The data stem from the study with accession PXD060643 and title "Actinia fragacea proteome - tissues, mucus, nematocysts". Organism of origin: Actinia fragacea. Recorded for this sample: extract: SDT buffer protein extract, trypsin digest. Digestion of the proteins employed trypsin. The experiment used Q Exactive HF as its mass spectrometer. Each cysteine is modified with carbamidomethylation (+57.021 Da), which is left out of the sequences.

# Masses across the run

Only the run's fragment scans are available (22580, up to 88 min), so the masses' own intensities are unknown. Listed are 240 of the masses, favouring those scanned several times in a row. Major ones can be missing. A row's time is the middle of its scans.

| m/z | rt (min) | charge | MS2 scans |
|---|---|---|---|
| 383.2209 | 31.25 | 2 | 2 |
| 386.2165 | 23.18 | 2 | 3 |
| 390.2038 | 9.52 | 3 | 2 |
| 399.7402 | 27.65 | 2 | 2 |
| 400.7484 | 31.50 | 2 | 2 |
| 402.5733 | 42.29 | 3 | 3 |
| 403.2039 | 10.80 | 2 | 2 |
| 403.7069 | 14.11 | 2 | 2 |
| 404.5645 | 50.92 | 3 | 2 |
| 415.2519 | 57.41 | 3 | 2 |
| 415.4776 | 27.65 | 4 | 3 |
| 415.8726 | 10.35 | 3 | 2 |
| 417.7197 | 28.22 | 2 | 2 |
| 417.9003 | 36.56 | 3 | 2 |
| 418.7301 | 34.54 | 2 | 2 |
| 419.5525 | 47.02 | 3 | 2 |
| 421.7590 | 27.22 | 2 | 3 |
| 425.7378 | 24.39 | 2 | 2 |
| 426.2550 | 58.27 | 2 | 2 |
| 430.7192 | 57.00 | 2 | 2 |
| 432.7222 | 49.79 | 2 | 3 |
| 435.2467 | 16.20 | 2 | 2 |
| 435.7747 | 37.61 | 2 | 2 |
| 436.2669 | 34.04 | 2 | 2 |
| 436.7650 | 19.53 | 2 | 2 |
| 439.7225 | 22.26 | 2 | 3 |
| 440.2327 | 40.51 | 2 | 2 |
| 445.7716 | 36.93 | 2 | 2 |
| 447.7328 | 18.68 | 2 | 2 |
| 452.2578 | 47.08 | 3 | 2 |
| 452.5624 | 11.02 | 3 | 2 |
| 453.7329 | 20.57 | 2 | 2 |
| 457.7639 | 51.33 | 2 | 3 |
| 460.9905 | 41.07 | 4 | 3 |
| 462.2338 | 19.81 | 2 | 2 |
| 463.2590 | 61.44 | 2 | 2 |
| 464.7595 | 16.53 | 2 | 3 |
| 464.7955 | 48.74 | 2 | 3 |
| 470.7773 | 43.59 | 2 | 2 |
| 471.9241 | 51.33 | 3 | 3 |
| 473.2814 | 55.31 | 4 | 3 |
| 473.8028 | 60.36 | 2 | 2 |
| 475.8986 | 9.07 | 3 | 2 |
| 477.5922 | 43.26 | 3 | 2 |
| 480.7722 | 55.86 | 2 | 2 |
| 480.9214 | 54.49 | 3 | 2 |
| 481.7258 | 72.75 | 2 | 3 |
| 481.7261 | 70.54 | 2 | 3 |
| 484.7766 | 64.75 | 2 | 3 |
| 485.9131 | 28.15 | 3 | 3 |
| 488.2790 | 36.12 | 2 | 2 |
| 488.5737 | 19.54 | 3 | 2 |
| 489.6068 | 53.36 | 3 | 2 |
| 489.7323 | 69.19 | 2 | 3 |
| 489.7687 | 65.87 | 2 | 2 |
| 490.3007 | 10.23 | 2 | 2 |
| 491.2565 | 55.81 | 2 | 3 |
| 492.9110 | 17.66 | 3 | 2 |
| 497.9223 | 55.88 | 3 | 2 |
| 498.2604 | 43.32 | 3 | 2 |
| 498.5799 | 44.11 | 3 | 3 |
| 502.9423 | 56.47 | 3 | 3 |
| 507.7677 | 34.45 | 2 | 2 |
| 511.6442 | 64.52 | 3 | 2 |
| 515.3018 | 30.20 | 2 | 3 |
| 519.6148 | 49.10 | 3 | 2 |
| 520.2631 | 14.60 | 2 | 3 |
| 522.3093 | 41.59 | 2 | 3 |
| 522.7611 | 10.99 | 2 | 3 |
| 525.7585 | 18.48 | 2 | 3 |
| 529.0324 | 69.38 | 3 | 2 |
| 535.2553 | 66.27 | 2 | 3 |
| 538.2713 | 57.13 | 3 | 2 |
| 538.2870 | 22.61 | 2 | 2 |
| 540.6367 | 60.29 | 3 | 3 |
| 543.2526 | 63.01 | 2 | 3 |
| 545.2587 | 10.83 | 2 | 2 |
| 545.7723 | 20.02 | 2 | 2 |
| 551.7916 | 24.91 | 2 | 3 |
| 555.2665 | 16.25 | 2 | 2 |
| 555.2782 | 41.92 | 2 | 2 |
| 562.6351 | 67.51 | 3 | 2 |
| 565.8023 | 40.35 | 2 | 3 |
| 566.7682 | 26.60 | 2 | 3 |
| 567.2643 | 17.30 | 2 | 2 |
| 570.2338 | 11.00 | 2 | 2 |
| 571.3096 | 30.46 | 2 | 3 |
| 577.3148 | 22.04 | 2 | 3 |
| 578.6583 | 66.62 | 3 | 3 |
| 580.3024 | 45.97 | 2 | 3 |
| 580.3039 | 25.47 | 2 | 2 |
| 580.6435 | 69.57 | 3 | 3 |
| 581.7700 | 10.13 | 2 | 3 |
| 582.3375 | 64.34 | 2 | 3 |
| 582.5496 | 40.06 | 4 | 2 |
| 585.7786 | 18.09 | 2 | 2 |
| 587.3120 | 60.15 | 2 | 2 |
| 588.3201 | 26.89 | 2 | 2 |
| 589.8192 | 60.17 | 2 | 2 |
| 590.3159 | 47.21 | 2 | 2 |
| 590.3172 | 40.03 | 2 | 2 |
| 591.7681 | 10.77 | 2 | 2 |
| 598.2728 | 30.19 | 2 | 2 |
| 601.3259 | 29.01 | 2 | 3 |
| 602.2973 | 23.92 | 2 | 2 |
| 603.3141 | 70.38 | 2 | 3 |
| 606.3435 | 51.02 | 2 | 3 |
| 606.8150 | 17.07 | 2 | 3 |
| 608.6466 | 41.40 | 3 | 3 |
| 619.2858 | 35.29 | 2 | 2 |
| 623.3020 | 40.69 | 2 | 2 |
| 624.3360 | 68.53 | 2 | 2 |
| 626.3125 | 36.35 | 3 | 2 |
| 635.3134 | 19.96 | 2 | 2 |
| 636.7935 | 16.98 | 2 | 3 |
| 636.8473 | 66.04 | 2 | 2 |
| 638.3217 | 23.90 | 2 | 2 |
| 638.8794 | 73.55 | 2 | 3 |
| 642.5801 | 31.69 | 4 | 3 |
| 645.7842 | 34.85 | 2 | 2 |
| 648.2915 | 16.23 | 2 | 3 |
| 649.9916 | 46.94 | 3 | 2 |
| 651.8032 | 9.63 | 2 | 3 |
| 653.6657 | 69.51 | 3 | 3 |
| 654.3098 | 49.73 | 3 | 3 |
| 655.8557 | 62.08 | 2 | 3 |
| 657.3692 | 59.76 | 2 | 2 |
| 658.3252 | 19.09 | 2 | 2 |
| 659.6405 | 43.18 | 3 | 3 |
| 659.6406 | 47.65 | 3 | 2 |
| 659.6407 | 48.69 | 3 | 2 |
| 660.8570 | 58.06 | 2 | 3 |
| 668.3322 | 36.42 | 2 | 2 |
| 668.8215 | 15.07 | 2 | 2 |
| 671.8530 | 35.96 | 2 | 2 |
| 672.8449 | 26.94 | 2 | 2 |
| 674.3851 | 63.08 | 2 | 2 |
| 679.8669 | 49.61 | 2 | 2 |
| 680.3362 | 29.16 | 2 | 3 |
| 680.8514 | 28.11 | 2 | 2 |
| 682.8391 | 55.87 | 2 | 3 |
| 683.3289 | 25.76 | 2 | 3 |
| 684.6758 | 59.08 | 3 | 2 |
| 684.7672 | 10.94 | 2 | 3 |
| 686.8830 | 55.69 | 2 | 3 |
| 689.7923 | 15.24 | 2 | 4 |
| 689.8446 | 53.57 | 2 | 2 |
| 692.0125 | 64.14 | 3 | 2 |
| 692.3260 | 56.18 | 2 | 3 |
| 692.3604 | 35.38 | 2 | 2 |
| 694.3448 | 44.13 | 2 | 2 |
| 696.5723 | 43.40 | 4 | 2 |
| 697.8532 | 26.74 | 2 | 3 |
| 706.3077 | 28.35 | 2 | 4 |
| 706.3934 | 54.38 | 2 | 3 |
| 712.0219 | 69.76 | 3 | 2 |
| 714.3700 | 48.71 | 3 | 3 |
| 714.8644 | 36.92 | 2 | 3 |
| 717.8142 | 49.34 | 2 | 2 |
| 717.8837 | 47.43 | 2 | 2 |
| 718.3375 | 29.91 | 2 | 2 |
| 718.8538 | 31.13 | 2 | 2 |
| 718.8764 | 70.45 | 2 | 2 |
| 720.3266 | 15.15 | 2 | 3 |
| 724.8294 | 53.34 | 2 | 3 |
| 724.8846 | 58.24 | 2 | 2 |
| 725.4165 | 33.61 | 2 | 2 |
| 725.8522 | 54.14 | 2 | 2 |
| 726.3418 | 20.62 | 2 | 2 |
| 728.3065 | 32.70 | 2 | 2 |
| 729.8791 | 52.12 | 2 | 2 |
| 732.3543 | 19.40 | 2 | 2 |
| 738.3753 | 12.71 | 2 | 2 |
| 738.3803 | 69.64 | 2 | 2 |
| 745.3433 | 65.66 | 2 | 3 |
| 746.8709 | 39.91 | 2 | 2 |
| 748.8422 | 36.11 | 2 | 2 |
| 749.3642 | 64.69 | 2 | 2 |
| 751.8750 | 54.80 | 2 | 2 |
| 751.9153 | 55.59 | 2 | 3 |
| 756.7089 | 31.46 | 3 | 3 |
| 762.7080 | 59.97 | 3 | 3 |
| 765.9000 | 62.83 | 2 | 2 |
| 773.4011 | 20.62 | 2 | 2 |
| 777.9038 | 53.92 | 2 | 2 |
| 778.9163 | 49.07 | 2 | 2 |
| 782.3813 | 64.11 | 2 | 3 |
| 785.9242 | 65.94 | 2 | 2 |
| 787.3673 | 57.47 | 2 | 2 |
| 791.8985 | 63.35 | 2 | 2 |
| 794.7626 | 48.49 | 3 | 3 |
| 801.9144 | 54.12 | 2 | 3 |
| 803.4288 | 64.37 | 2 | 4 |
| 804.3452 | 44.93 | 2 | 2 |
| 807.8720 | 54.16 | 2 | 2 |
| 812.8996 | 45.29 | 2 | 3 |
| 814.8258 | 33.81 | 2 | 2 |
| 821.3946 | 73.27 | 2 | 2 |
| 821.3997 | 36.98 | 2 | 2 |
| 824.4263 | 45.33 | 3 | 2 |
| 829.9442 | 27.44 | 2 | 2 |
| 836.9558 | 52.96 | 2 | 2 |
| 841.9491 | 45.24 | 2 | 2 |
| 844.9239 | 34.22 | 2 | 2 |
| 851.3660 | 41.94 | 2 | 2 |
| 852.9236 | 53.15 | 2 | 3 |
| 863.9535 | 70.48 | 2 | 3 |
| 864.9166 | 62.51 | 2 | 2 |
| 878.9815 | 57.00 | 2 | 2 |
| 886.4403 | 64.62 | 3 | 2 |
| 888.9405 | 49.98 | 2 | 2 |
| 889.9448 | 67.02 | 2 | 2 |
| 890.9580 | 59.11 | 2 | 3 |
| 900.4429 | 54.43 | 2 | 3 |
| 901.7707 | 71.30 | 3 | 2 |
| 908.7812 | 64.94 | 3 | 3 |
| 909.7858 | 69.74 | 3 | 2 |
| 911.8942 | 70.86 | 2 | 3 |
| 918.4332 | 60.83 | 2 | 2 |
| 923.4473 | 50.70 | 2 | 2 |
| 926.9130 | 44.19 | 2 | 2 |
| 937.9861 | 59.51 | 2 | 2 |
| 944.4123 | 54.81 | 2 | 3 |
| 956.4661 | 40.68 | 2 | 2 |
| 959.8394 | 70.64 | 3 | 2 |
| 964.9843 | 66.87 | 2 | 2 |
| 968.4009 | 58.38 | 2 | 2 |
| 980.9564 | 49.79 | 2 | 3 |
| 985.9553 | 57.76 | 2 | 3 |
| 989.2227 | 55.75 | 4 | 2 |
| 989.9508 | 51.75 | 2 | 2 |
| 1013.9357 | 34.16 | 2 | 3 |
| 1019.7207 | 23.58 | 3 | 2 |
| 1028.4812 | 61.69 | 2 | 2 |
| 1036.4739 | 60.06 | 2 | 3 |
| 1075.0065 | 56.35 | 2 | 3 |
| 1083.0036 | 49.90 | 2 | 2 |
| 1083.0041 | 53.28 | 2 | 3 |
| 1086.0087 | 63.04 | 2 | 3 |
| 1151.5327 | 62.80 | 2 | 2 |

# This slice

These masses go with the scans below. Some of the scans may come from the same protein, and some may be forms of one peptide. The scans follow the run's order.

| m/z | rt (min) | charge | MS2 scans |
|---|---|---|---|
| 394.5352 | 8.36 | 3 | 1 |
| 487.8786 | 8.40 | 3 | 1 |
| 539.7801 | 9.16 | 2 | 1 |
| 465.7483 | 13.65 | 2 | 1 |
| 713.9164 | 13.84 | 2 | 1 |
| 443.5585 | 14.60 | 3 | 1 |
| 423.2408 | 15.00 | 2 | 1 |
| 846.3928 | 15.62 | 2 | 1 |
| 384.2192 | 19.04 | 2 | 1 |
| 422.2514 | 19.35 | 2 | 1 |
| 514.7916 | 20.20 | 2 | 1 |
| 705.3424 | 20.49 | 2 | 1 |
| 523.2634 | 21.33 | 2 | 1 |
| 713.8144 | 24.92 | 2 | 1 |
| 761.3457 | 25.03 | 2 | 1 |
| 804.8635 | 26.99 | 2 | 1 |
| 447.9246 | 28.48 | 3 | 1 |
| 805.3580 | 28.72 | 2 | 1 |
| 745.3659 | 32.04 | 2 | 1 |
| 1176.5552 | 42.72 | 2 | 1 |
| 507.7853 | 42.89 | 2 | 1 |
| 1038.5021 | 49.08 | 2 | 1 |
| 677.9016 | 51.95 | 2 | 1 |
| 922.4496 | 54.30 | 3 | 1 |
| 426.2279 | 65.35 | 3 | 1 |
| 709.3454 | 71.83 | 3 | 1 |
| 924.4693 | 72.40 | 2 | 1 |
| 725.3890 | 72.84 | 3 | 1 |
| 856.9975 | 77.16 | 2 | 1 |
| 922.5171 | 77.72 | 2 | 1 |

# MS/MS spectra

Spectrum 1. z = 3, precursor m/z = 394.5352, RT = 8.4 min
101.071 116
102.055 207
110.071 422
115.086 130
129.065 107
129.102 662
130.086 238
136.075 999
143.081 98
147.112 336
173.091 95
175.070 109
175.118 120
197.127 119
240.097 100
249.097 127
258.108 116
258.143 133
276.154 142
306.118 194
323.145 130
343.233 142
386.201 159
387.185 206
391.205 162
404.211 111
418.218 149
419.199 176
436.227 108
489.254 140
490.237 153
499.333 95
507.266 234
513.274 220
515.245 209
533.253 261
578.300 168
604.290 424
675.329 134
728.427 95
Shortlist:
1. QHGLAAAEQEK 0.99
Annotated peaks: 101.071 = a1, 102.055 = imm E, 110.071 = imm H, 115.086 = int. AA-CO, 129.102 = y1-H2O, 130.086 = y1-NH3, 143.081 = int. AA, 147.112 = y1, 240.097 = int. EQ-H2O, 249.097 = b2-NH3, 258.108 = int. EQ, 258.143 = y2-H2O, 276.154 = y2, 306.118 = b3-NH3, 323.145 = b3, 386.201 = y3-H2O, 387.185 = y3-NH3, 404.211 = y3, 418.218 = b4-H2O, 419.199 = b4-NH3, 436.227 = b4, 489.254 = b5-H2O, 490.237 = b5-NH3, 507.266 = b5, 515.245 = y4-H2O, 533.253 = y4, 578.300 = b6, 604.290 = y5, 675.329 = y6

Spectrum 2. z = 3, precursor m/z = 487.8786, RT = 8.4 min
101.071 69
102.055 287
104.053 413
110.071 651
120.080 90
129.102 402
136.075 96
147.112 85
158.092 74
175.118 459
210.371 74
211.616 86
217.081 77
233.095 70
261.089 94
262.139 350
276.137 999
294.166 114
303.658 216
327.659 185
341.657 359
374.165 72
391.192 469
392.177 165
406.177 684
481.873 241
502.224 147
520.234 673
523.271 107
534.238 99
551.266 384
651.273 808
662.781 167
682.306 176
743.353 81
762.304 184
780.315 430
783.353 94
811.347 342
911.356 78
Shortlist:
1. HRQEMEMESER 0.99
Annotated peaks: 101.071 = imm Q, 102.055 = imm E, 104.053 = imm M, 110.071 = imm H, 158.092 = y1-NH3, 175.118 = y1, 211.616 = b3^2, 217.081 = int. ES, 233.095 = int. EM-CO, 261.089 = int. EM, 276.137 = b4^2, 294.166 = b2, 341.657 = b5^2, 374.165 = y3-NH3, 391.192 = y3, 406.177 = b6^2, 481.873 = prec-H2O^3, 502.224 = y4-H2O, 520.234 = y4, 523.271 = a4, 534.238 = b4-NH3, 551.266 = b4, 651.273 = y5, 662.781 = y10^2, 682.306 = b5, 762.304 = y6-H2O, 780.315 = y6, 783.353 = a6, 811.347 = b6, 911.356 = y7

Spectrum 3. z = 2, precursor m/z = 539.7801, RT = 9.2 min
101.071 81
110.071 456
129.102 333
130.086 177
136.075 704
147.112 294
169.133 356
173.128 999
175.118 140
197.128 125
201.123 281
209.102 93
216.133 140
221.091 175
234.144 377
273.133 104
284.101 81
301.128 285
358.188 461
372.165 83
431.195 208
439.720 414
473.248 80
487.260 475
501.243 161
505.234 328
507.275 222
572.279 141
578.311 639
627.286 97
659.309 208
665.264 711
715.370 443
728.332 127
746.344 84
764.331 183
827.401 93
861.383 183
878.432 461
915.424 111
Shortlist:
1. SIYHASSVSK 0.99
Annotated peaks: 110.071 = imm H, 129.102 = y1-H2O, 130.086 = y1-NH3, 136.075 = imm Y, 147.112 = y1, 173.128 = a2, 201.123 = b2, 209.102 = int. HA, 216.133 = y2-H2O, 234.144 = y2, 273.133 = int. YH-CO, 301.128 = int. YH, 358.188 = y7^2, 372.165 = int. YHA, 439.720 = y8^2, 473.248 = a4, 487.260 = y9-H2O^2, 501.243 = b4, 507.275 = y5, 572.279 = b5, 578.311 = y6, 659.309 = b6, 715.370 = y7, 728.332 = b7-H2O, 746.344 = b7, 827.401 = b8-H2O, 878.432 = y8

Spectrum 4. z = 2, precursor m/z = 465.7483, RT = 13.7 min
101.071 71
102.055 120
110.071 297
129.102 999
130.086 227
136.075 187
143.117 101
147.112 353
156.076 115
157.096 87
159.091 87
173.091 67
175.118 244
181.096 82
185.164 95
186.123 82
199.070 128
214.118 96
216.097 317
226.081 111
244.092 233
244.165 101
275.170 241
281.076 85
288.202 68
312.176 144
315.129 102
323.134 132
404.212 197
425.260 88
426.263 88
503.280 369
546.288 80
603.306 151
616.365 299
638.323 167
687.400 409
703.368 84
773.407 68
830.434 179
Shortlist:
1. NEAIVEGAK 0.99
Annotated peaks: 102.055 = imm E, 129.102 = y1-H2O, 130.086 = y1-NH3, 147.112 = y1, 216.097 = a2, 226.081 = b2-H2O, 244.092 = b2, 275.170 = y3, 315.129 = b3, 404.212 = y4, 503.280 = y5, 616.365 = y6, 687.400 = y7

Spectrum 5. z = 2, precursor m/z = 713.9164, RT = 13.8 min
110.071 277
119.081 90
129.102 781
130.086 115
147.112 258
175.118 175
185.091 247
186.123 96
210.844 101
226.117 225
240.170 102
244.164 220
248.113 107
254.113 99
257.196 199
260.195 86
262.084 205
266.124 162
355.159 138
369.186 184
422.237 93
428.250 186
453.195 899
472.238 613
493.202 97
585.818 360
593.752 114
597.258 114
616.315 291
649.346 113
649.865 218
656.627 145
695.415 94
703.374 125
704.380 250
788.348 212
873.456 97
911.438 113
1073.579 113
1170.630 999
Shortlist:
1. KKPSIQEEQVIK 0.99
Annotated peaks: 129.102 = y1-H2O, 130.086 = y1-NH3, 147.112 = y1, 240.170 = b2-NH3, 257.196 = b2, 260.195 = y2, 585.818 = y10^2, 649.865 = y11^2, 873.456 = y7, 1073.579 = y9, 1170.630 = y10

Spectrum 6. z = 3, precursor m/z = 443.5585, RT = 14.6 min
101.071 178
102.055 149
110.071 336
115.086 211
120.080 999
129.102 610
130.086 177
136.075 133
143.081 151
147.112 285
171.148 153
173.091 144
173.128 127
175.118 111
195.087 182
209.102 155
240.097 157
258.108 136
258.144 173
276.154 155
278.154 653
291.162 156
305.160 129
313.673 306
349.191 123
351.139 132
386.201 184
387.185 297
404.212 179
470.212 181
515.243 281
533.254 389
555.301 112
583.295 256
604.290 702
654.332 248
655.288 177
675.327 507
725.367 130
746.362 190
Against scan 1, the neutral mass is about 147.07 Da heavier. Shared peaks include that scan's y1, y2, y3, y4, y5 and y6. Moved by the same mass: scan 1's b3 to 470.212 (b4 here), b4 to 583.295 (b5 here), b5 to 654.332 (b6 here), b6 to 725.367 (b7 here).
Shortlist:
1. FQHGLAAAEQEK 0.99
Annotated peaks: 101.071 = imm Q, 102.055 = imm E, 110.071 = imm H, 115.086 = int. AA-CO, 120.080 = imm F, 129.102 = y1-H2O, 130.086 = y1-NH3, 143.081 = int. AA, 147.112 = y1, 195.087 = int. HG, 240.097 = int. EQ-H2O, 258.108 = int. EQ, 258.144 = y2-H2O, 276.154 = y2, 386.201 = y3-H2O, 387.185 = y3-NH3, 404.212 = y3, 470.212 = b4, 515.243 = y4-H2O, 533.254 = y4, 555.301 = a5, 583.295 = b5, 604.290 = y5, 654.332 = b6, 675.327 = y6, 725.367 = b7, 746.362 = y7

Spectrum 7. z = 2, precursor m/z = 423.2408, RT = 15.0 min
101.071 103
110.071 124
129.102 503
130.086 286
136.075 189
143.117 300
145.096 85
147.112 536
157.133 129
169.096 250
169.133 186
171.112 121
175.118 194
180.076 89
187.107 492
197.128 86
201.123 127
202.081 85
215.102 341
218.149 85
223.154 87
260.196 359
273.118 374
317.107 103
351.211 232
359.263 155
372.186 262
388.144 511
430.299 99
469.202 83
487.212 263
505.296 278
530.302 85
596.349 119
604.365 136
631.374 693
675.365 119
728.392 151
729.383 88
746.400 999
Shortlist:
1. VDSNAVIK 0.99
Annotated peaks: 129.102 = y1-H2O, 130.086 = y1-NH3, 143.117 = int. AV-CO, 147.112 = y1, 171.112 = int. AV, 187.107 = a2, 202.081 = int. SN, 215.102 = b2, 260.196 = y2, 273.118 = int. SNA, 317.107 = int. DSN, 359.263 = y3, 372.186 = int. SNAV, 388.144 = int. DSNA, 430.299 = y4, 469.202 = b5-H2O, 487.212 = b5, 631.374 = y6, 728.392 = y7-H2O, 746.400 = y7

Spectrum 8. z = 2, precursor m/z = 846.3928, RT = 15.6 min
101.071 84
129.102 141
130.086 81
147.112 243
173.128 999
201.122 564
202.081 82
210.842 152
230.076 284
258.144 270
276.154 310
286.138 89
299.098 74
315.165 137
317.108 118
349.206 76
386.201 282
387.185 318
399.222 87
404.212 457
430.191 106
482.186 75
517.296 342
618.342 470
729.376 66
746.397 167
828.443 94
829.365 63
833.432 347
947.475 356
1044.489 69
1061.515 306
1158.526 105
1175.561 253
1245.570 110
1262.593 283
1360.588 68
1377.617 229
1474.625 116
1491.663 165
Shortlist:
1. SLNDSNNNSQTLQEK 0.99
Annotated peaks: 101.071 = imm Q, 129.102 = y1-H2O, 130.086 = y1-NH3, 147.112 = y1, 173.128 = a2, 201.122 = b2, 202.081 = int. SN, 230.076 = int. ND, 258.144 = y2-H2O, 276.154 = y2, 299.098 = int. NDS-H2O, 315.165 = b3, 317.108 = int. NDS, 386.201 = y3-H2O, 387.185 = y3-NH3, 404.212 = y3, 430.191 = b4, 517.296 = y4, 618.342 = y5, 729.376 = y6-NH3, 746.397 = y6, 833.432 = y7, 947.475 = y8, 1044.489 = y9-NH3, 1061.515 = y9, 1158.526 = y10-NH3, 1175.561 = y10, 1245.570 = y11-NH3, 1262.593 = y11, 1360.588 = y12-NH3, 1377.617 = y12, 1474.625 = y13-NH3, 1491.663 = y13

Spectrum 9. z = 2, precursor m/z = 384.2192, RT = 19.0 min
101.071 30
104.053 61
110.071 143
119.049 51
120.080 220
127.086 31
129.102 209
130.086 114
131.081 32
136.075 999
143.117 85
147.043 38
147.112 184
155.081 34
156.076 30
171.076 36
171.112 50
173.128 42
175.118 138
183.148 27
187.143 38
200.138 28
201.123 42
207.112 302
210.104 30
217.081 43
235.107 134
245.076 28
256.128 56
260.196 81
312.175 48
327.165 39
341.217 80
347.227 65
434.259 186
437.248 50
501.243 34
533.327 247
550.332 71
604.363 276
Shortlist:
1. YAVSSLK 0.99
Annotated peaks: 129.102 = y1-H2O, 130.086 = y1-NH3, 136.075 = imm Y, 143.117 = int. AV-CO, 147.112 = y1, 171.112 = int. AV, 173.128 = int. SL-CO, 201.123 = int. SL, 207.112 = a2, 235.107 = b2, 260.196 = y2, 347.227 = y3, 434.259 = y4, 533.327 = y5, 604.363 = y6

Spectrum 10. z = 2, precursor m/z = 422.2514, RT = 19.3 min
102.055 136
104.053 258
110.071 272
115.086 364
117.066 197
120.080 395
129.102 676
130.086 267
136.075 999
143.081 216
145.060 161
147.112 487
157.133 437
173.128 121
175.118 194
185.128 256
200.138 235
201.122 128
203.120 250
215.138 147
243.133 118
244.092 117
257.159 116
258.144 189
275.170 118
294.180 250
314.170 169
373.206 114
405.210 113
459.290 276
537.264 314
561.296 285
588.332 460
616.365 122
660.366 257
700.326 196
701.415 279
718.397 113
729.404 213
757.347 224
Shortlist:
1. AAIEALQK 0.99
Annotated peaks: 102.055 = imm E, 115.086 = a2, 129.102 = y1-H2O, 130.086 = y1-NH3, 143.081 = b2, 147.112 = y1, 257.159 = y2-H2O, 258.144 = y2-NH3, 275.170 = y2, 314.170 = int. AIE, 459.290 = y4, 588.332 = y5, 701.415 = y6

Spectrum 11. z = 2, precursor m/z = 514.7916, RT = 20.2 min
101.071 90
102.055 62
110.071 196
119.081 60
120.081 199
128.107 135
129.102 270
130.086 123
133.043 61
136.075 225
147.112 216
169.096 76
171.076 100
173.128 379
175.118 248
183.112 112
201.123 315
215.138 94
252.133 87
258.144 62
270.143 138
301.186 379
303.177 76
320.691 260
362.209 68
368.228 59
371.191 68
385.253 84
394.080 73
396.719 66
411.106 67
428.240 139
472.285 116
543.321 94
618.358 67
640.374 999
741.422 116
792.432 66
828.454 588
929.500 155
Shortlist:
1. VTSTPASPLR 0.99
Annotated peaks: 169.096 = int. PA, 173.128 = a2, 175.118 = y1, 183.112 = b2-H2O, 201.123 = b2, 270.143 = b3-H2O, 320.691 = y6^2, 362.209 = y7-H2O^2, 368.228 = y3-NH3, 371.191 = b4-H2O, 385.253 = y3, 472.285 = y4, 543.321 = y5, 640.374 = y6, 741.422 = y7, 828.454 = y8, 929.500 = y9

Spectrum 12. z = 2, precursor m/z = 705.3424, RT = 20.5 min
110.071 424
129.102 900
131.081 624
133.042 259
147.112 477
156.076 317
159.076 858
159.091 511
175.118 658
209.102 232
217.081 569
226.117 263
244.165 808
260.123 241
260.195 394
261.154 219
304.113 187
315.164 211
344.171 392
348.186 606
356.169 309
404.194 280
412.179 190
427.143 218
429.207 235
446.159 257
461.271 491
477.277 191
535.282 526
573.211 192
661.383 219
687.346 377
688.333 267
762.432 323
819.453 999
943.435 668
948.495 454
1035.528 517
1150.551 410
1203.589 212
Shortlist:
1. SATDSEGTTVLSNK 0.99
Annotated peaks: 129.102 = y1-H2O, 131.081 = a2, 147.112 = y1, 159.076 = b2, 217.081 = int. TD, 260.123 = b3, 261.154 = y2, 304.113 = int. TDS, 315.164 = int. LSN, 348.186 = y3, 461.271 = y4, 573.211 = b6-H2O, 661.383 = y6, 762.432 = y7, 819.453 = y8, 948.495 = y9, 1035.528 = y10, 1150.551 = y11

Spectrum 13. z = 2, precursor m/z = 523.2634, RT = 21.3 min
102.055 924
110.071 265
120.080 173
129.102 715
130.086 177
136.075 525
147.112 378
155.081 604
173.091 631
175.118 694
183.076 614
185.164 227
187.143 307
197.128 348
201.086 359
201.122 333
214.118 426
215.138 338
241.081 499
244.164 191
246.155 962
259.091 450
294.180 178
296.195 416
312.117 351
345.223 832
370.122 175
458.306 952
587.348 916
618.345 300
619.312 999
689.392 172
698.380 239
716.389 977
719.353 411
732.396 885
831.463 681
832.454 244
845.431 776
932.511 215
Shortlist:
1. EAEEELVAR 0.99
Annotated peaks: 102.055 = a1, 173.091 = a2, 175.118 = y1, 183.076 = b2-H2O, 201.086 = b2, 241.081 = int. EE-H2O, 246.155 = y2, 259.091 = int. EE, 294.180 = y5^2, 312.117 = b3-H2O, 345.223 = y3, 458.306 = y4, 587.348 = y5, 698.380 = y6-H2O, 716.389 = y6, 845.431 = y7

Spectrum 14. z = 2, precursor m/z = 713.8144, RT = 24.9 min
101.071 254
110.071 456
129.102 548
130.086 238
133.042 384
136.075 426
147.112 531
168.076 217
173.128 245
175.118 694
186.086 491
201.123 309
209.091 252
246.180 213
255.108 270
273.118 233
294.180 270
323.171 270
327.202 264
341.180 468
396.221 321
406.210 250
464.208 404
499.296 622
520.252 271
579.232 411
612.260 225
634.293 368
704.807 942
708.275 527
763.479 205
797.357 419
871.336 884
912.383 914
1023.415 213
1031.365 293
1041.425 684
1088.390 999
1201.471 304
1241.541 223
Shortlist:
1. QGSLEDYNNCVK 0.99
Annotated peaks: 101.071 = a1, 129.102 = y1-H2O, 130.086 = y1-NH3, 133.042 = imm C(cam), 136.075 = imm Y, 147.112 = y1, 168.076 = b2-H2O, 173.128 = int. SL-CO, 186.086 = b2, 201.123 = int. SL, 246.180 = y2, 255.108 = b3-H2O, 273.118 = b3, 406.210 = y3, 520.252 = y4, 612.260 = b6-H2O, 634.293 = y5, 704.807 = prec-H2O^2, 797.357 = y6, 912.383 = y7, 1023.415 = y8-H2O, 1041.425 = y8, 1241.541 = y10

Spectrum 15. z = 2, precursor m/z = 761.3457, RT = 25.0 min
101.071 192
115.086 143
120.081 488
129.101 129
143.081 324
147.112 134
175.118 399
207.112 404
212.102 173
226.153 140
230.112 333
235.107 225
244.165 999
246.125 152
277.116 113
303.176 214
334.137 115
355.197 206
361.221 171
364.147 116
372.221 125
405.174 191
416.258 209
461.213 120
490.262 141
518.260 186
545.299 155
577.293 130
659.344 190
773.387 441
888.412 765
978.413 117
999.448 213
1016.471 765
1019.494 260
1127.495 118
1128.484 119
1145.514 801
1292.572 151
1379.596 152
Shortlist:
1. AASFEQDNNELQR 0.90
Annotated peaks: 101.071 = imm Q, 115.086 = a2, 120.081 = imm F, 143.081 = b2, 175.118 = y1, 207.112 = int. SF-CO, 212.102 = b3-H2O, 230.112 = b3, 235.107 = int. SF, 277.116 = int. FE, 303.176 = y2, 364.147 = int. SFE, 405.174 = int. FEQ, 416.258 = y3, 545.299 = y4, 659.344 = y5, 773.387 = y6, 888.412 = y7, 999.448 = y8-NH3, 1016.471 = y8, 1127.495 = y9-H2O, 1128.484 = y9-NH3, 1145.514 = y9, 1292.572 = y10

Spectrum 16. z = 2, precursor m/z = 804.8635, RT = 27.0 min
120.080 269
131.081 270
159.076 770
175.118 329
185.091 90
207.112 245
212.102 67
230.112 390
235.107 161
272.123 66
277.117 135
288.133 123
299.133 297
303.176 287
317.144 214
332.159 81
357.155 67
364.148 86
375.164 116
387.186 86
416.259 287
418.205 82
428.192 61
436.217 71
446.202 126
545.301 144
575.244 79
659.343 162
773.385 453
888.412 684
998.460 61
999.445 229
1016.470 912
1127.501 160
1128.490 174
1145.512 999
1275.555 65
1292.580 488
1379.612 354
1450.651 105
Against scan 15, this peptide measures about 87.04 Da heavier. Recurring here: that scan's y3, y4, y5, y6, y7, y8, y9 and y10. Moved by the same mass: scan 15's b2 to 230.112 (b3 here), b3 to 317.144 (b4 here).
Shortlist:
1. SAASFEQDNNELQR 0.99
Annotated peaks: 120.080 = imm F, 131.081 = a2, 159.076 = b2, 175.118 = y1, 207.112 = int. SF-CO, 212.102 = b3-H2O, 230.112 = b3, 235.107 = int. SF, 277.117 = int. FE, 299.133 = b4-H2O, 303.176 = y2, 317.144 = b4, 364.148 = int. SFE, 416.259 = y3, 446.202 = b5-H2O, 545.301 = y4, 575.244 = b6-H2O, 659.343 = y5, 773.385 = y6, 888.412 = y7, 998.460 = y8-H2O, 999.445 = y8-NH3, 1016.470 = y8, 1127.501 = y9-H2O, 1128.490 = y9-NH3, 1145.512 = y9, 1275.555 = y10-NH3, 1292.580 = y10, 1379.612 = y11, 1450.651 = y12

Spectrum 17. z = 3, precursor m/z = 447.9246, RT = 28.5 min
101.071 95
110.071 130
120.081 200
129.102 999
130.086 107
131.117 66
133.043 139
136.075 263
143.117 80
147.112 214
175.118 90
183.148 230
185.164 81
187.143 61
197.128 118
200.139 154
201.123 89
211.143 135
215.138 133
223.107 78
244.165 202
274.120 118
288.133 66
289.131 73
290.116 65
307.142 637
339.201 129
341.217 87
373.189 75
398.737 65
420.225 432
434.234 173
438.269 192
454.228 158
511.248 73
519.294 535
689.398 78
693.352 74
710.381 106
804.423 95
Shortlist: unassigned

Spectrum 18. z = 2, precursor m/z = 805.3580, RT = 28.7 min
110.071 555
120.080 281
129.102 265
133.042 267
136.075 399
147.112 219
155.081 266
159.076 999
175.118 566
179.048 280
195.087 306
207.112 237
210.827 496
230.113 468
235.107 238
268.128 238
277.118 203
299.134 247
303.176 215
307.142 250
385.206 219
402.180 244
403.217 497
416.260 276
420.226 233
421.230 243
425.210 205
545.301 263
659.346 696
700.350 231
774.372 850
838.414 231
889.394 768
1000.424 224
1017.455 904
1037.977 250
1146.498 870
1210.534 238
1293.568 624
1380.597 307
Relative to scan 16, this peptide measures about 0.99 Da heavier. The peaks in common include that scan's b2, b3, y1, y2, y3, y4 and y5. Moved by the same mass: scan 16's y6 to 774.372, y7 to 889.394, y8 to 1017.455, y9 to 1146.498, y10 to 1293.568.
Shortlist:
1. SAASFEQDN(+0.98)NELQR 0.90
2. SAASFEQDNN(+0.98)ELQR 0.05
The peaks do not settle the modification site.
Annotated peaks for the leading candidate: 120.080 = imm F, 159.076 = b2, 175.118 = y1, 207.112 = int. SF-CO, 230.113 = b3, 235.107 = int. SF, 277.118 = int. FE, 299.134 = b4-H2O, 303.176 = y2, 416.260 = y3, 545.301 = y4, 659.346 = y5, 774.372 = y6, 889.394 = y7, 1000.424 = y8-NH3, 1017.455 = y8, 1146.498 = y9, 1293.568 = y10, 1380.597 = y11

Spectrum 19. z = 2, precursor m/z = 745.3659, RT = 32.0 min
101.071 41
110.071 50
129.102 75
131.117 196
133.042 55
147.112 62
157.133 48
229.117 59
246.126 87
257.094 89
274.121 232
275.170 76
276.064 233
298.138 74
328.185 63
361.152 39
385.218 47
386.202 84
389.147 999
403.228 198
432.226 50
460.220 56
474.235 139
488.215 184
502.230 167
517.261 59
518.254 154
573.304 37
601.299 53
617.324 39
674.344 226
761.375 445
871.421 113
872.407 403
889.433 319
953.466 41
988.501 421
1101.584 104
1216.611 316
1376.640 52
Shortlist:
1. ICDLVQSGVDQGAK 0.99
Annotated peaks: 101.071 = imm Q, 129.102 = y1-H2O, 133.042 = imm C(cam), 147.112 = y1, 229.117 = int. DL, 246.126 = a2, 274.121 = b2, 275.170 = y3, 276.064 = int. CD, 328.185 = int. DLV, 361.152 = a3, 385.218 = y4-H2O, 386.202 = y4-NH3, 389.147 = b3, 403.228 = y4, 474.235 = a4, 488.215 = int. CDLV, 502.230 = b4, 518.254 = y5, 573.304 = a5, 601.299 = b5, 617.324 = y6, 674.344 = y7, 761.375 = y8, 871.421 = y9-H2O, 872.407 = y9-NH3, 889.433 = y9, 988.501 = y10, 1101.584 = y11, 1216.611 = y12, 1376.640 = y13

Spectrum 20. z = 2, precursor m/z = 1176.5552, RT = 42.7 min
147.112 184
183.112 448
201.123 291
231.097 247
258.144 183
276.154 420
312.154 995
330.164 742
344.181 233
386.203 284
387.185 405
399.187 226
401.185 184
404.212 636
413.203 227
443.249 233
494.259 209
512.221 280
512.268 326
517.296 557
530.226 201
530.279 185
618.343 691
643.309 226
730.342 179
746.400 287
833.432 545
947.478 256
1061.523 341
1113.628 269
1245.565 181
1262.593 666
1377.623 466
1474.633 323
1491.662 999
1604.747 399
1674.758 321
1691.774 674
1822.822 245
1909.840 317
Compared with scan 8, the neutral mass is about 660.32 Da heavier. Shared peaks include that scan's y5, y6, y7, y8, y9, y11, y12 and y13.
Shortlist:
1. VTELSMSLNDSNNNSQTLQEK 0.99
Annotated peaks: 147.112 = y1, 183.112 = b2-H2O, 201.123 = b2, 231.097 = int. TE, 258.144 = y2-H2O, 276.154 = y2, 312.154 = b3-H2O, 330.164 = b3, 344.181 = int. TEL, 386.203 = y3-H2O, 387.185 = y3-NH3, 404.212 = y3, 443.249 = b4, 512.268 = b5-H2O, 517.296 = y4, 530.279 = b5, 618.343 = y5, 643.309 = b6-H2O, 730.342 = b7-H2O, 746.400 = y6, 833.432 = y7, 947.478 = y8, 1061.523 = y9, 1245.565 = y11-NH3, 1262.593 = y11, 1377.623 = y12, 1474.633 = y13-NH3, 1491.662 = y13, 1604.747 = y14, 1674.758 = y15-NH3, 1691.774 = y15, 1822.822 = y16, 1909.840 = y17

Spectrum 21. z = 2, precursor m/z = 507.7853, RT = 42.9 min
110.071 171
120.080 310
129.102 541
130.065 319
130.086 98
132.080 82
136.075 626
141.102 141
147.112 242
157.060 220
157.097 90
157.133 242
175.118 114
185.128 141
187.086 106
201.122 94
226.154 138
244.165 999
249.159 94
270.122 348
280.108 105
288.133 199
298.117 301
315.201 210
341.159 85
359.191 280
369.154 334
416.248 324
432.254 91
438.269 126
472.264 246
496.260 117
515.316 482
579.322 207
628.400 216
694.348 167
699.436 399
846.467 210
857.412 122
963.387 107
Shortlist:
1. EWALVTAPK 0.99
Annotated peaks: 129.102 = y1-H2O, 130.086 = y1-NH3, 147.112 = y1, 157.133 = int. AL-CO, 185.128 = int. AL, 201.122 = int. VT, 226.154 = y2-H2O, 244.165 = y2, 249.159 = y5-H2O^2, 288.133 = a2, 298.117 = b2-H2O, 315.201 = y3, 369.154 = b3-H2O, 416.248 = y4, 515.316 = y5, 628.400 = y6, 699.436 = y7

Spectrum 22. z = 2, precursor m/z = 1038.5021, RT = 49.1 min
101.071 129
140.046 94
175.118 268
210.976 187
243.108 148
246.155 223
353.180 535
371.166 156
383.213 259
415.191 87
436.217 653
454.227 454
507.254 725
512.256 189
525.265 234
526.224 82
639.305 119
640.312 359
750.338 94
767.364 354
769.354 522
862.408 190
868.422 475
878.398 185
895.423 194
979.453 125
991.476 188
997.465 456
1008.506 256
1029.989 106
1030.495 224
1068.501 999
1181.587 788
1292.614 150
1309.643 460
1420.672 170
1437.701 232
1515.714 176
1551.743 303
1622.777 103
Shortlist:
1. (-17.03)-QLQTANQQLAEVEQEHAR 0.90
Annotated peaks: 101.071 = imm Q, 175.118 = y1, 243.108 = int. NQ, 246.155 = y2, 353.180 = b3, 371.166 = int. NQQ, 383.213 = y3, 415.191 = int. QTAN, 436.217 = b4-H2O, 454.227 = b4, 507.254 = b5-H2O, 512.256 = y4, 525.265 = b5, 639.305 = b6, 640.312 = y5, 750.338 = b7-NH3, 767.364 = b7, 769.354 = y6, 868.422 = y7, 878.398 = b8-NH3, 895.423 = b8, 979.453 = y8-H2O, 991.476 = b9-NH3, 997.465 = y8, 1008.506 = b9, 1029.989 = prec-NH3^2, 1030.495 = prec-NH3^2+i, 1068.501 = y9, 1181.587 = y10, 1292.614 = y11-NH3, 1309.643 = y11, 1420.672 = y12-NH3, 1437.701 = y12, 1551.743 = y13, 1622.777 = y14

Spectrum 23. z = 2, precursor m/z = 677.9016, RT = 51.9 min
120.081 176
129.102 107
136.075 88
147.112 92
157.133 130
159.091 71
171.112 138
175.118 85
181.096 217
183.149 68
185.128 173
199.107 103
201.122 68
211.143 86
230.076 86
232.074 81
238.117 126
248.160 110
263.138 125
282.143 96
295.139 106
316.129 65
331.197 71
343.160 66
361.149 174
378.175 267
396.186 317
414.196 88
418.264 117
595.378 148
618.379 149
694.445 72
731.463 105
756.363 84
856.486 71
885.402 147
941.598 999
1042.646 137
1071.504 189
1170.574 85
Shortlist:
1. GGPTTPLISIAVTK 0.99
Annotated peaks: 129.102 = y1-H2O, 147.112 = y1, 248.160 = y2, 295.139 = b4-H2O, 396.186 = b5-H2O, 414.196 = b5, 418.264 = y4, 595.378 = int. PLISIA, 618.379 = y6, 731.463 = y7, 941.598 = y9, 1042.646 = y10

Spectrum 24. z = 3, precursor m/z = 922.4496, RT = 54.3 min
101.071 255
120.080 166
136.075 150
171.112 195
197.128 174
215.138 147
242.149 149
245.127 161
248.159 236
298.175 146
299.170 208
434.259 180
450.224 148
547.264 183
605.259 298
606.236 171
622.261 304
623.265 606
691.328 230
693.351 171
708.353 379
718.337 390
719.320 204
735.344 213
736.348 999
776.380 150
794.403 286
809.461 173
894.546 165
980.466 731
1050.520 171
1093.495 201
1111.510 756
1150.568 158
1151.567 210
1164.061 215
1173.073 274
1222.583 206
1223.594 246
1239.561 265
Shortlist:
1. GLQVVEHTCSITSLQMGETMQSVTK selected as M+1 0.90
Annotated peaks: 101.071 = imm Q, 171.112 = b2, 248.159 = y2, 299.170 = b3, 434.259 = y4, 693.351 = y6, 794.403 = y7, 980.466 = y9, 1093.495 = b10-H2O, 1111.510 = b10, 1239.561 = y11

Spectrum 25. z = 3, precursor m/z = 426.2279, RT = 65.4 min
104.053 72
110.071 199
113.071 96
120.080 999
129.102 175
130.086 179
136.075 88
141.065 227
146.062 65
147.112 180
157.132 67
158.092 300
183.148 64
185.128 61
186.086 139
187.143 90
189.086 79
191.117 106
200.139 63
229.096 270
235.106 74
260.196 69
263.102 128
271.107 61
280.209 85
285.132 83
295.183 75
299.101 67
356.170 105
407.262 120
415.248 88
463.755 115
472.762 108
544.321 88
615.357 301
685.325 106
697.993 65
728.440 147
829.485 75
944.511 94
Shortlist:
1. NAFDTLAHFLK 0.99
Annotated peaks: 110.071 = imm H, 120.080 = imm F, 129.102 = y1-H2O, 130.086 = y1-NH3, 147.112 = y1, 157.132 = int. LA-CO, 158.092 = a2, 185.128 = int. LA, 186.086 = b2, 235.106 = int. FD-CO, 260.196 = y2, 263.102 = int. FD, 285.132 = int. HF, 356.170 = int. AHF, 407.262 = y3, 415.248 = y7^2, 463.755 = y8-H2O^2, 472.762 = y8^2, 544.321 = y4, 615.357 = y5, 728.440 = y6, 829.485 = y7, 944.511 = y8

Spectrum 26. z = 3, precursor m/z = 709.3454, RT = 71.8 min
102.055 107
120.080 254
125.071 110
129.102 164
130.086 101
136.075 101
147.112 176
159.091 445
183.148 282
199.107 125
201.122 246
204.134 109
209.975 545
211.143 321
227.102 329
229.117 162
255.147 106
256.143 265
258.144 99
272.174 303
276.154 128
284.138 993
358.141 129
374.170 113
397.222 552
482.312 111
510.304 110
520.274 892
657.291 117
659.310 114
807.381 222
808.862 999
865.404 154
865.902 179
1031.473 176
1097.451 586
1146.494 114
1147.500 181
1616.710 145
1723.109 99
Shortlist:
1. LPWIPEMIDSHATDPFEK 0.99
Annotated peaks: 102.055 = imm E, 120.080 = imm F, 129.102 = y1-H2O, 130.086 = y1-NH3, 147.112 = y1, 159.091 = imm W, 183.148 = a2, 199.107 = int. PE-CO, 201.122 = int. ID-CO, 211.143 = b2, 227.102 = int. PE, 229.117 = int. ID, 256.143 = int. PW-CO, 258.144 = y2-H2O, 276.154 = y2, 284.138 = int. PW, 358.141 = int. PEM, 374.170 = int. EMI, 397.222 = b3, 482.312 = a4, 510.304 = b4, 520.274 = y4, 807.381 = y7, 808.862 = y14^2, 865.404 = y15^2, 865.902 = y15^2+i, 1031.473 = y9, 1146.494 = y10, 1616.710 = y14

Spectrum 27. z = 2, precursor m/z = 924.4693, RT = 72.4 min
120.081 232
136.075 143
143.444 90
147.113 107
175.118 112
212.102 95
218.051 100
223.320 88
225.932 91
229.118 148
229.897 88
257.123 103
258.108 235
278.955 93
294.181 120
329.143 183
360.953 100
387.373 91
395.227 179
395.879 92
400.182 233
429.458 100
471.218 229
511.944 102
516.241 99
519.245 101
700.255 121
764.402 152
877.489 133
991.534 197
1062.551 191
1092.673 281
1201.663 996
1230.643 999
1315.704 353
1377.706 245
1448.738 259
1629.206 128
Shortlist:
1. DAAAAAFPAWSETSILAR 0.90
Annotated peaks: 120.081 = imm F, 175.118 = y1, 258.108 = b3, 329.143 = b4, 400.182 = b5, 471.218 = b6, 1062.551 = y9, 1230.643 = y11, 1377.706 = y12, 1448.738 = y13

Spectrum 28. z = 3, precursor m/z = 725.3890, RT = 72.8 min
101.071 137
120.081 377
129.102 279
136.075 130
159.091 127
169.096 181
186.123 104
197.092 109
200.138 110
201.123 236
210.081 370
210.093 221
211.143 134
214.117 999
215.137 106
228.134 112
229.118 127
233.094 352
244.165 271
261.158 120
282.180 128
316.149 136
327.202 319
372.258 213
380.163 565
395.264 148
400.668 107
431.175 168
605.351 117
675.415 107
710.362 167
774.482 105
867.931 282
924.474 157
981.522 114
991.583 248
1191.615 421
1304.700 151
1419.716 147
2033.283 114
Shortlist:
1. VNLLSDLDICQEVFGVKPK 0.99
Annotated peaks: 101.071 = imm Q, 120.081 = imm F, 129.102 = y1-H2O, 186.123 = a2, 197.092 = b2-NH3, 200.138 = int. NL-CO, 201.123 = int. LS, 214.117 = b2, 228.134 = int. NL, 229.118 = int. DL, 244.165 = y2, 316.149 = int. LSD, 327.202 = b3, 372.258 = y3, 431.175 = int. SDLD, 675.415 = y6, 710.362 = y12^2, 774.482 = y7, 867.931 = y15^2, 924.474 = y16^2, 1191.615 = y10, 1304.700 = y11, 1419.716 = y12

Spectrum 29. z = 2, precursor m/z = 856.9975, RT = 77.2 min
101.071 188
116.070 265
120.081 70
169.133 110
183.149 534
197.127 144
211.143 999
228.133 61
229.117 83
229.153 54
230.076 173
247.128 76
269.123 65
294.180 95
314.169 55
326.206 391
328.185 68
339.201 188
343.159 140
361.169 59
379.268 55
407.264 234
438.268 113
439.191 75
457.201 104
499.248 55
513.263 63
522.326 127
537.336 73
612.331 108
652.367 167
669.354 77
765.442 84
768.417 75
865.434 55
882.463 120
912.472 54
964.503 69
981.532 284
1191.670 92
Shortlist:
1. VDVGQIGVNVPIPVPLP 0.99
Annotated peaks: 101.071 = imm Q, 116.070 = y1, 211.143 = y2-H2O, 229.153 = y2, 294.180 = int. PVP, 314.169 = b3, 326.206 = y3, 407.264 = y4-H2O, 499.248 = b5, 522.326 = y5, 612.331 = b6, 669.354 = b7, 768.417 = b8, 865.434 = b9-NH3, 882.463 = b9, 964.503 = b10-NH3, 981.532 = b10, 1191.670 = b12

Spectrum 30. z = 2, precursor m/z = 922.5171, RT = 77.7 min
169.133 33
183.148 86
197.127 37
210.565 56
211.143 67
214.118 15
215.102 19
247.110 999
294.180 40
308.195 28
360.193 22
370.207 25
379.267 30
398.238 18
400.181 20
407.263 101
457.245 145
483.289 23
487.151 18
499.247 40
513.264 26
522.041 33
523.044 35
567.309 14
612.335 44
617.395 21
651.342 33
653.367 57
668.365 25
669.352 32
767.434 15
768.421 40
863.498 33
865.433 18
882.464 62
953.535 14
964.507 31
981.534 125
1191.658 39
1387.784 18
Against scan 29, this peptide measures about 131.04 Da heavier. Recurring here: that scan's b5, b6, b7, b8, b9, b10 and b12. Moved by the same mass: that scan's y1 to 247.110 (y2 here), y2 to 360.193 (y3 here), y3 to 457.245 (y4 here), y5 to 653.367 (y6 here).
Shortlist:
1. VDVGQIGVNVPIPVPLPM 0.99
Annotated peaks: 169.133 = int. VP-CO, 183.148 = int. PI-CO, 197.127 = int. VP, 211.143 = int. PI, 214.118 = int. VN, 215.102 = b2, 247.110 = y2, 294.180 = int. PVP, 308.195 = int. PIP, 360.193 = y3, 370.207 = int. GVNV, 398.238 = int. VGQI, 400.181 = int. DVGQ, 407.263 = int. VPIP, 457.245 = y4, 499.247 = b5, 612.335 = b6, 617.395 = int. PIPVPL, 651.342 = b7-H2O, 653.367 = y6, 669.352 = b7, 768.421 = b8, 863.498 = y8, 865.433 = b9-NH3, 882.464 = b9, 953.535 = a10, 964.507 = b10-NH3, 981.534 = b10, 1191.658 = b12, 1387.784 = b14

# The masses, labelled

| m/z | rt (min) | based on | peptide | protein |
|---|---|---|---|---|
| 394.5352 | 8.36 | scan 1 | QHGLAAAEQEK | Rootletin-like isoform X2 (A0A6P8HLA1) |
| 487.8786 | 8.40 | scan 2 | HRQEMEMESER | Rootletin-like isoform X2 (A0A6P8HLA1) |
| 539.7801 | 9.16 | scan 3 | SIYHASSVSK | Dolichyl-diphosphooligosaccharide--protein glycosyltransferase subunit 2 (A0A6P8HJS3) |
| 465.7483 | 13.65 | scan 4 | NEAIVEGAK | Dolichyl-diphosphooligosaccharide--protein glycosyltransferase subunit 2 (A0A6P8HJS3) |
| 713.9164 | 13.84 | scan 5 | KKPSIQEEQVIK | Dolichyl-diphosphooligosaccharide--protein glycosyltransferase subunit 2 (A0A6P8HJS3) |
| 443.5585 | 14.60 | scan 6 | FQHGLAAAEQEK | Rootletin-like isoform X2 (A0A6P8HLA1) |
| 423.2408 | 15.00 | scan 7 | VDSNAVIK | Dolichyl-diphosphooligosaccharide--protein glycosyltransferase subunit 2 (A0A6P8HJS3) |
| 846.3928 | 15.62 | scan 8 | SLNDSNNNSQTLQEK | Rootletin-like isoform X2 (A0A6P8HLA1) |
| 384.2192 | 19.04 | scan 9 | YAVSSLK | Dolichyl-diphosphooligosaccharide--protein glycosyltransferase subunit 2 (A0A6P8HJS3) |
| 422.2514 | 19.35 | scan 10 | AAIEALQK | Coiled-coil domain-containing protein 63-like (A0A6P8HYH2) |
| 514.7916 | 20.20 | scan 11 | VTSTPASPLR | Rootletin-like isoform X2 (A0A6P8HLA1) |
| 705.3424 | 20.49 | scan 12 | SATDSEGTTVLSNK | Dolichyl-diphosphooligosaccharide--protein glycosyltransferase subunit 2 (A0A6P8HJS3) |
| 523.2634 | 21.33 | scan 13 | EAEEELVAR | Rootletin-like isoform X2 (A0A6P8HLA1) |
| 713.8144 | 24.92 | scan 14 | QGSLEDYNNCVK | aldehyde dehydrogenase (NAD(+)) (A0A6P8I715) |
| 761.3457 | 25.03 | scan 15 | AASFEQDNNELQR | Rootletin-like isoform X2 (A0A6P8HLA1) |
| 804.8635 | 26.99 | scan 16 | SAASFEQDNNELQR | Rootletin-like isoform X2 (A0A6P8HLA1) |
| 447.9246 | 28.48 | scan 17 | unassigned | - |
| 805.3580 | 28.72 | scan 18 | SAASFEQDN(+0.98)NELQR (site uncertain) | Rootletin-like isoform X2 (A0A6P8HLA1) |
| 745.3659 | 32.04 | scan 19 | ICDLVQSGVDQGAK | methylmalonate-semialdehyde dehydrogenase (CoA acylating) (A0A6P8IA40) |
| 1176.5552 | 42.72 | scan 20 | VTELSMSLNDSNNNSQTLQEK | Rootletin-like isoform X2 (A0A6P8HLA1) |
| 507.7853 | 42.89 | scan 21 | EWALVTAPK | aldehyde dehydrogenase (NAD(+)) (A0A6P8I715) |
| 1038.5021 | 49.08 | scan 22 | (-17.03)-QLQTANQQLAEVEQEHAR | Rootletin-like isoform X2 (A0A6P8HLA1) |
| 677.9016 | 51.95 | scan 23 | GGPTTPLISIAVTK | aldehyde dehydrogenase (NAD(+)) (A0A6P8I715) |
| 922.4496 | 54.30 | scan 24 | GLQVVEHTCSITSLQMGETMQSVTK selected as M+1 | methylmalonate-semialdehyde dehydrogenase (CoA acylating) (A0A6P8IA40) |
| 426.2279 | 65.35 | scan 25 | NAFDTLAHFLK | Alpha-aminoadipic semialdehyde synthase, mitochondrial-like (A0A6P8GZJ6) |
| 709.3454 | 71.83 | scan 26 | LPWIPEMIDSHATDPFEK | Alpha-aminoadipic semialdehyde synthase, mitochondrial-like (A0A6P8GZJ6) |
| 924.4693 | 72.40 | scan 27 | DAAAAAFPAWSETSILAR | methylmalonate-semialdehyde dehydrogenase (CoA acylating) (A0A6P8IA40) |
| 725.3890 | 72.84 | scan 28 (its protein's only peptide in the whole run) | VNLLSDLDICQEVFGVKPK | Thymus-specific serine protease-like isoform X1 (A0A6P8HII0) (rests on one peptide) |
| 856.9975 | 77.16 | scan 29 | VDVGQIGVNVPIPVPLP | methylmalonate-semialdehyde dehydrogenase (CoA acylating) (A0A6P8IA40) |
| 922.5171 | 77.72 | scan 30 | VDVGQIGVNVPIPVPLPM | methylmalonate-semialdehyde dehydrogenase (CoA acylating) (A0A6P8IA40) |

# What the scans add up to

- Scans 1, 2, 6, 8, 11, 13, 15, 16, 18, 20 and 22: 10 peptides of Rootletin-like isoform X2 (LOC116290534, A0A6P8HLA1, Actinia tenebrosa). These scans cover residues 1770-1790, 1866-1874, 1892-1903, 1951-1982, 1991-2001 and 2116-2125 of its 2150 residues.
- Scans 3, 4, 5, 7, 9 and 12: 6 peptides of Dolichyl-diphosphooligosaccharide--protein glycosyltransferase subunit 2 (LOC116290094, A0A6P8HJS3, Actinia tenebrosa). These scans cover residues 86-95, 112-120, 126-132, 138-145, 224-235 and 309-322 of its 652 residues.
- Scans 14, 21 and 23: 3 peptides of aldehyde dehydrogenase (NAD(+)) (LOC116299278, A0A6P8I715, Actinia tenebrosa). These scans cover residues 85-96, 104-112 and 222-235 of its 542 residues.
- Scans 19, 24, 27, 29 and 30: 5 peptides of methylmalonate-semialdehyde dehydrogenase (CoA acylating) (LOC116297478, A0A6P8IA40, Actinia tenebrosa). These scans cover residues 74-91, 131-155, 357-370 and 454-471 of its 524 residues.
- Scans 25 and 26: 2 peptides of Alpha-aminoadipic semialdehyde synthase, mitochondrial-like (LOC116286530, A0A6P8GZJ6, Actinia tenebrosa). These scans cover residues 430-447 and 829-839 of its 941 residues.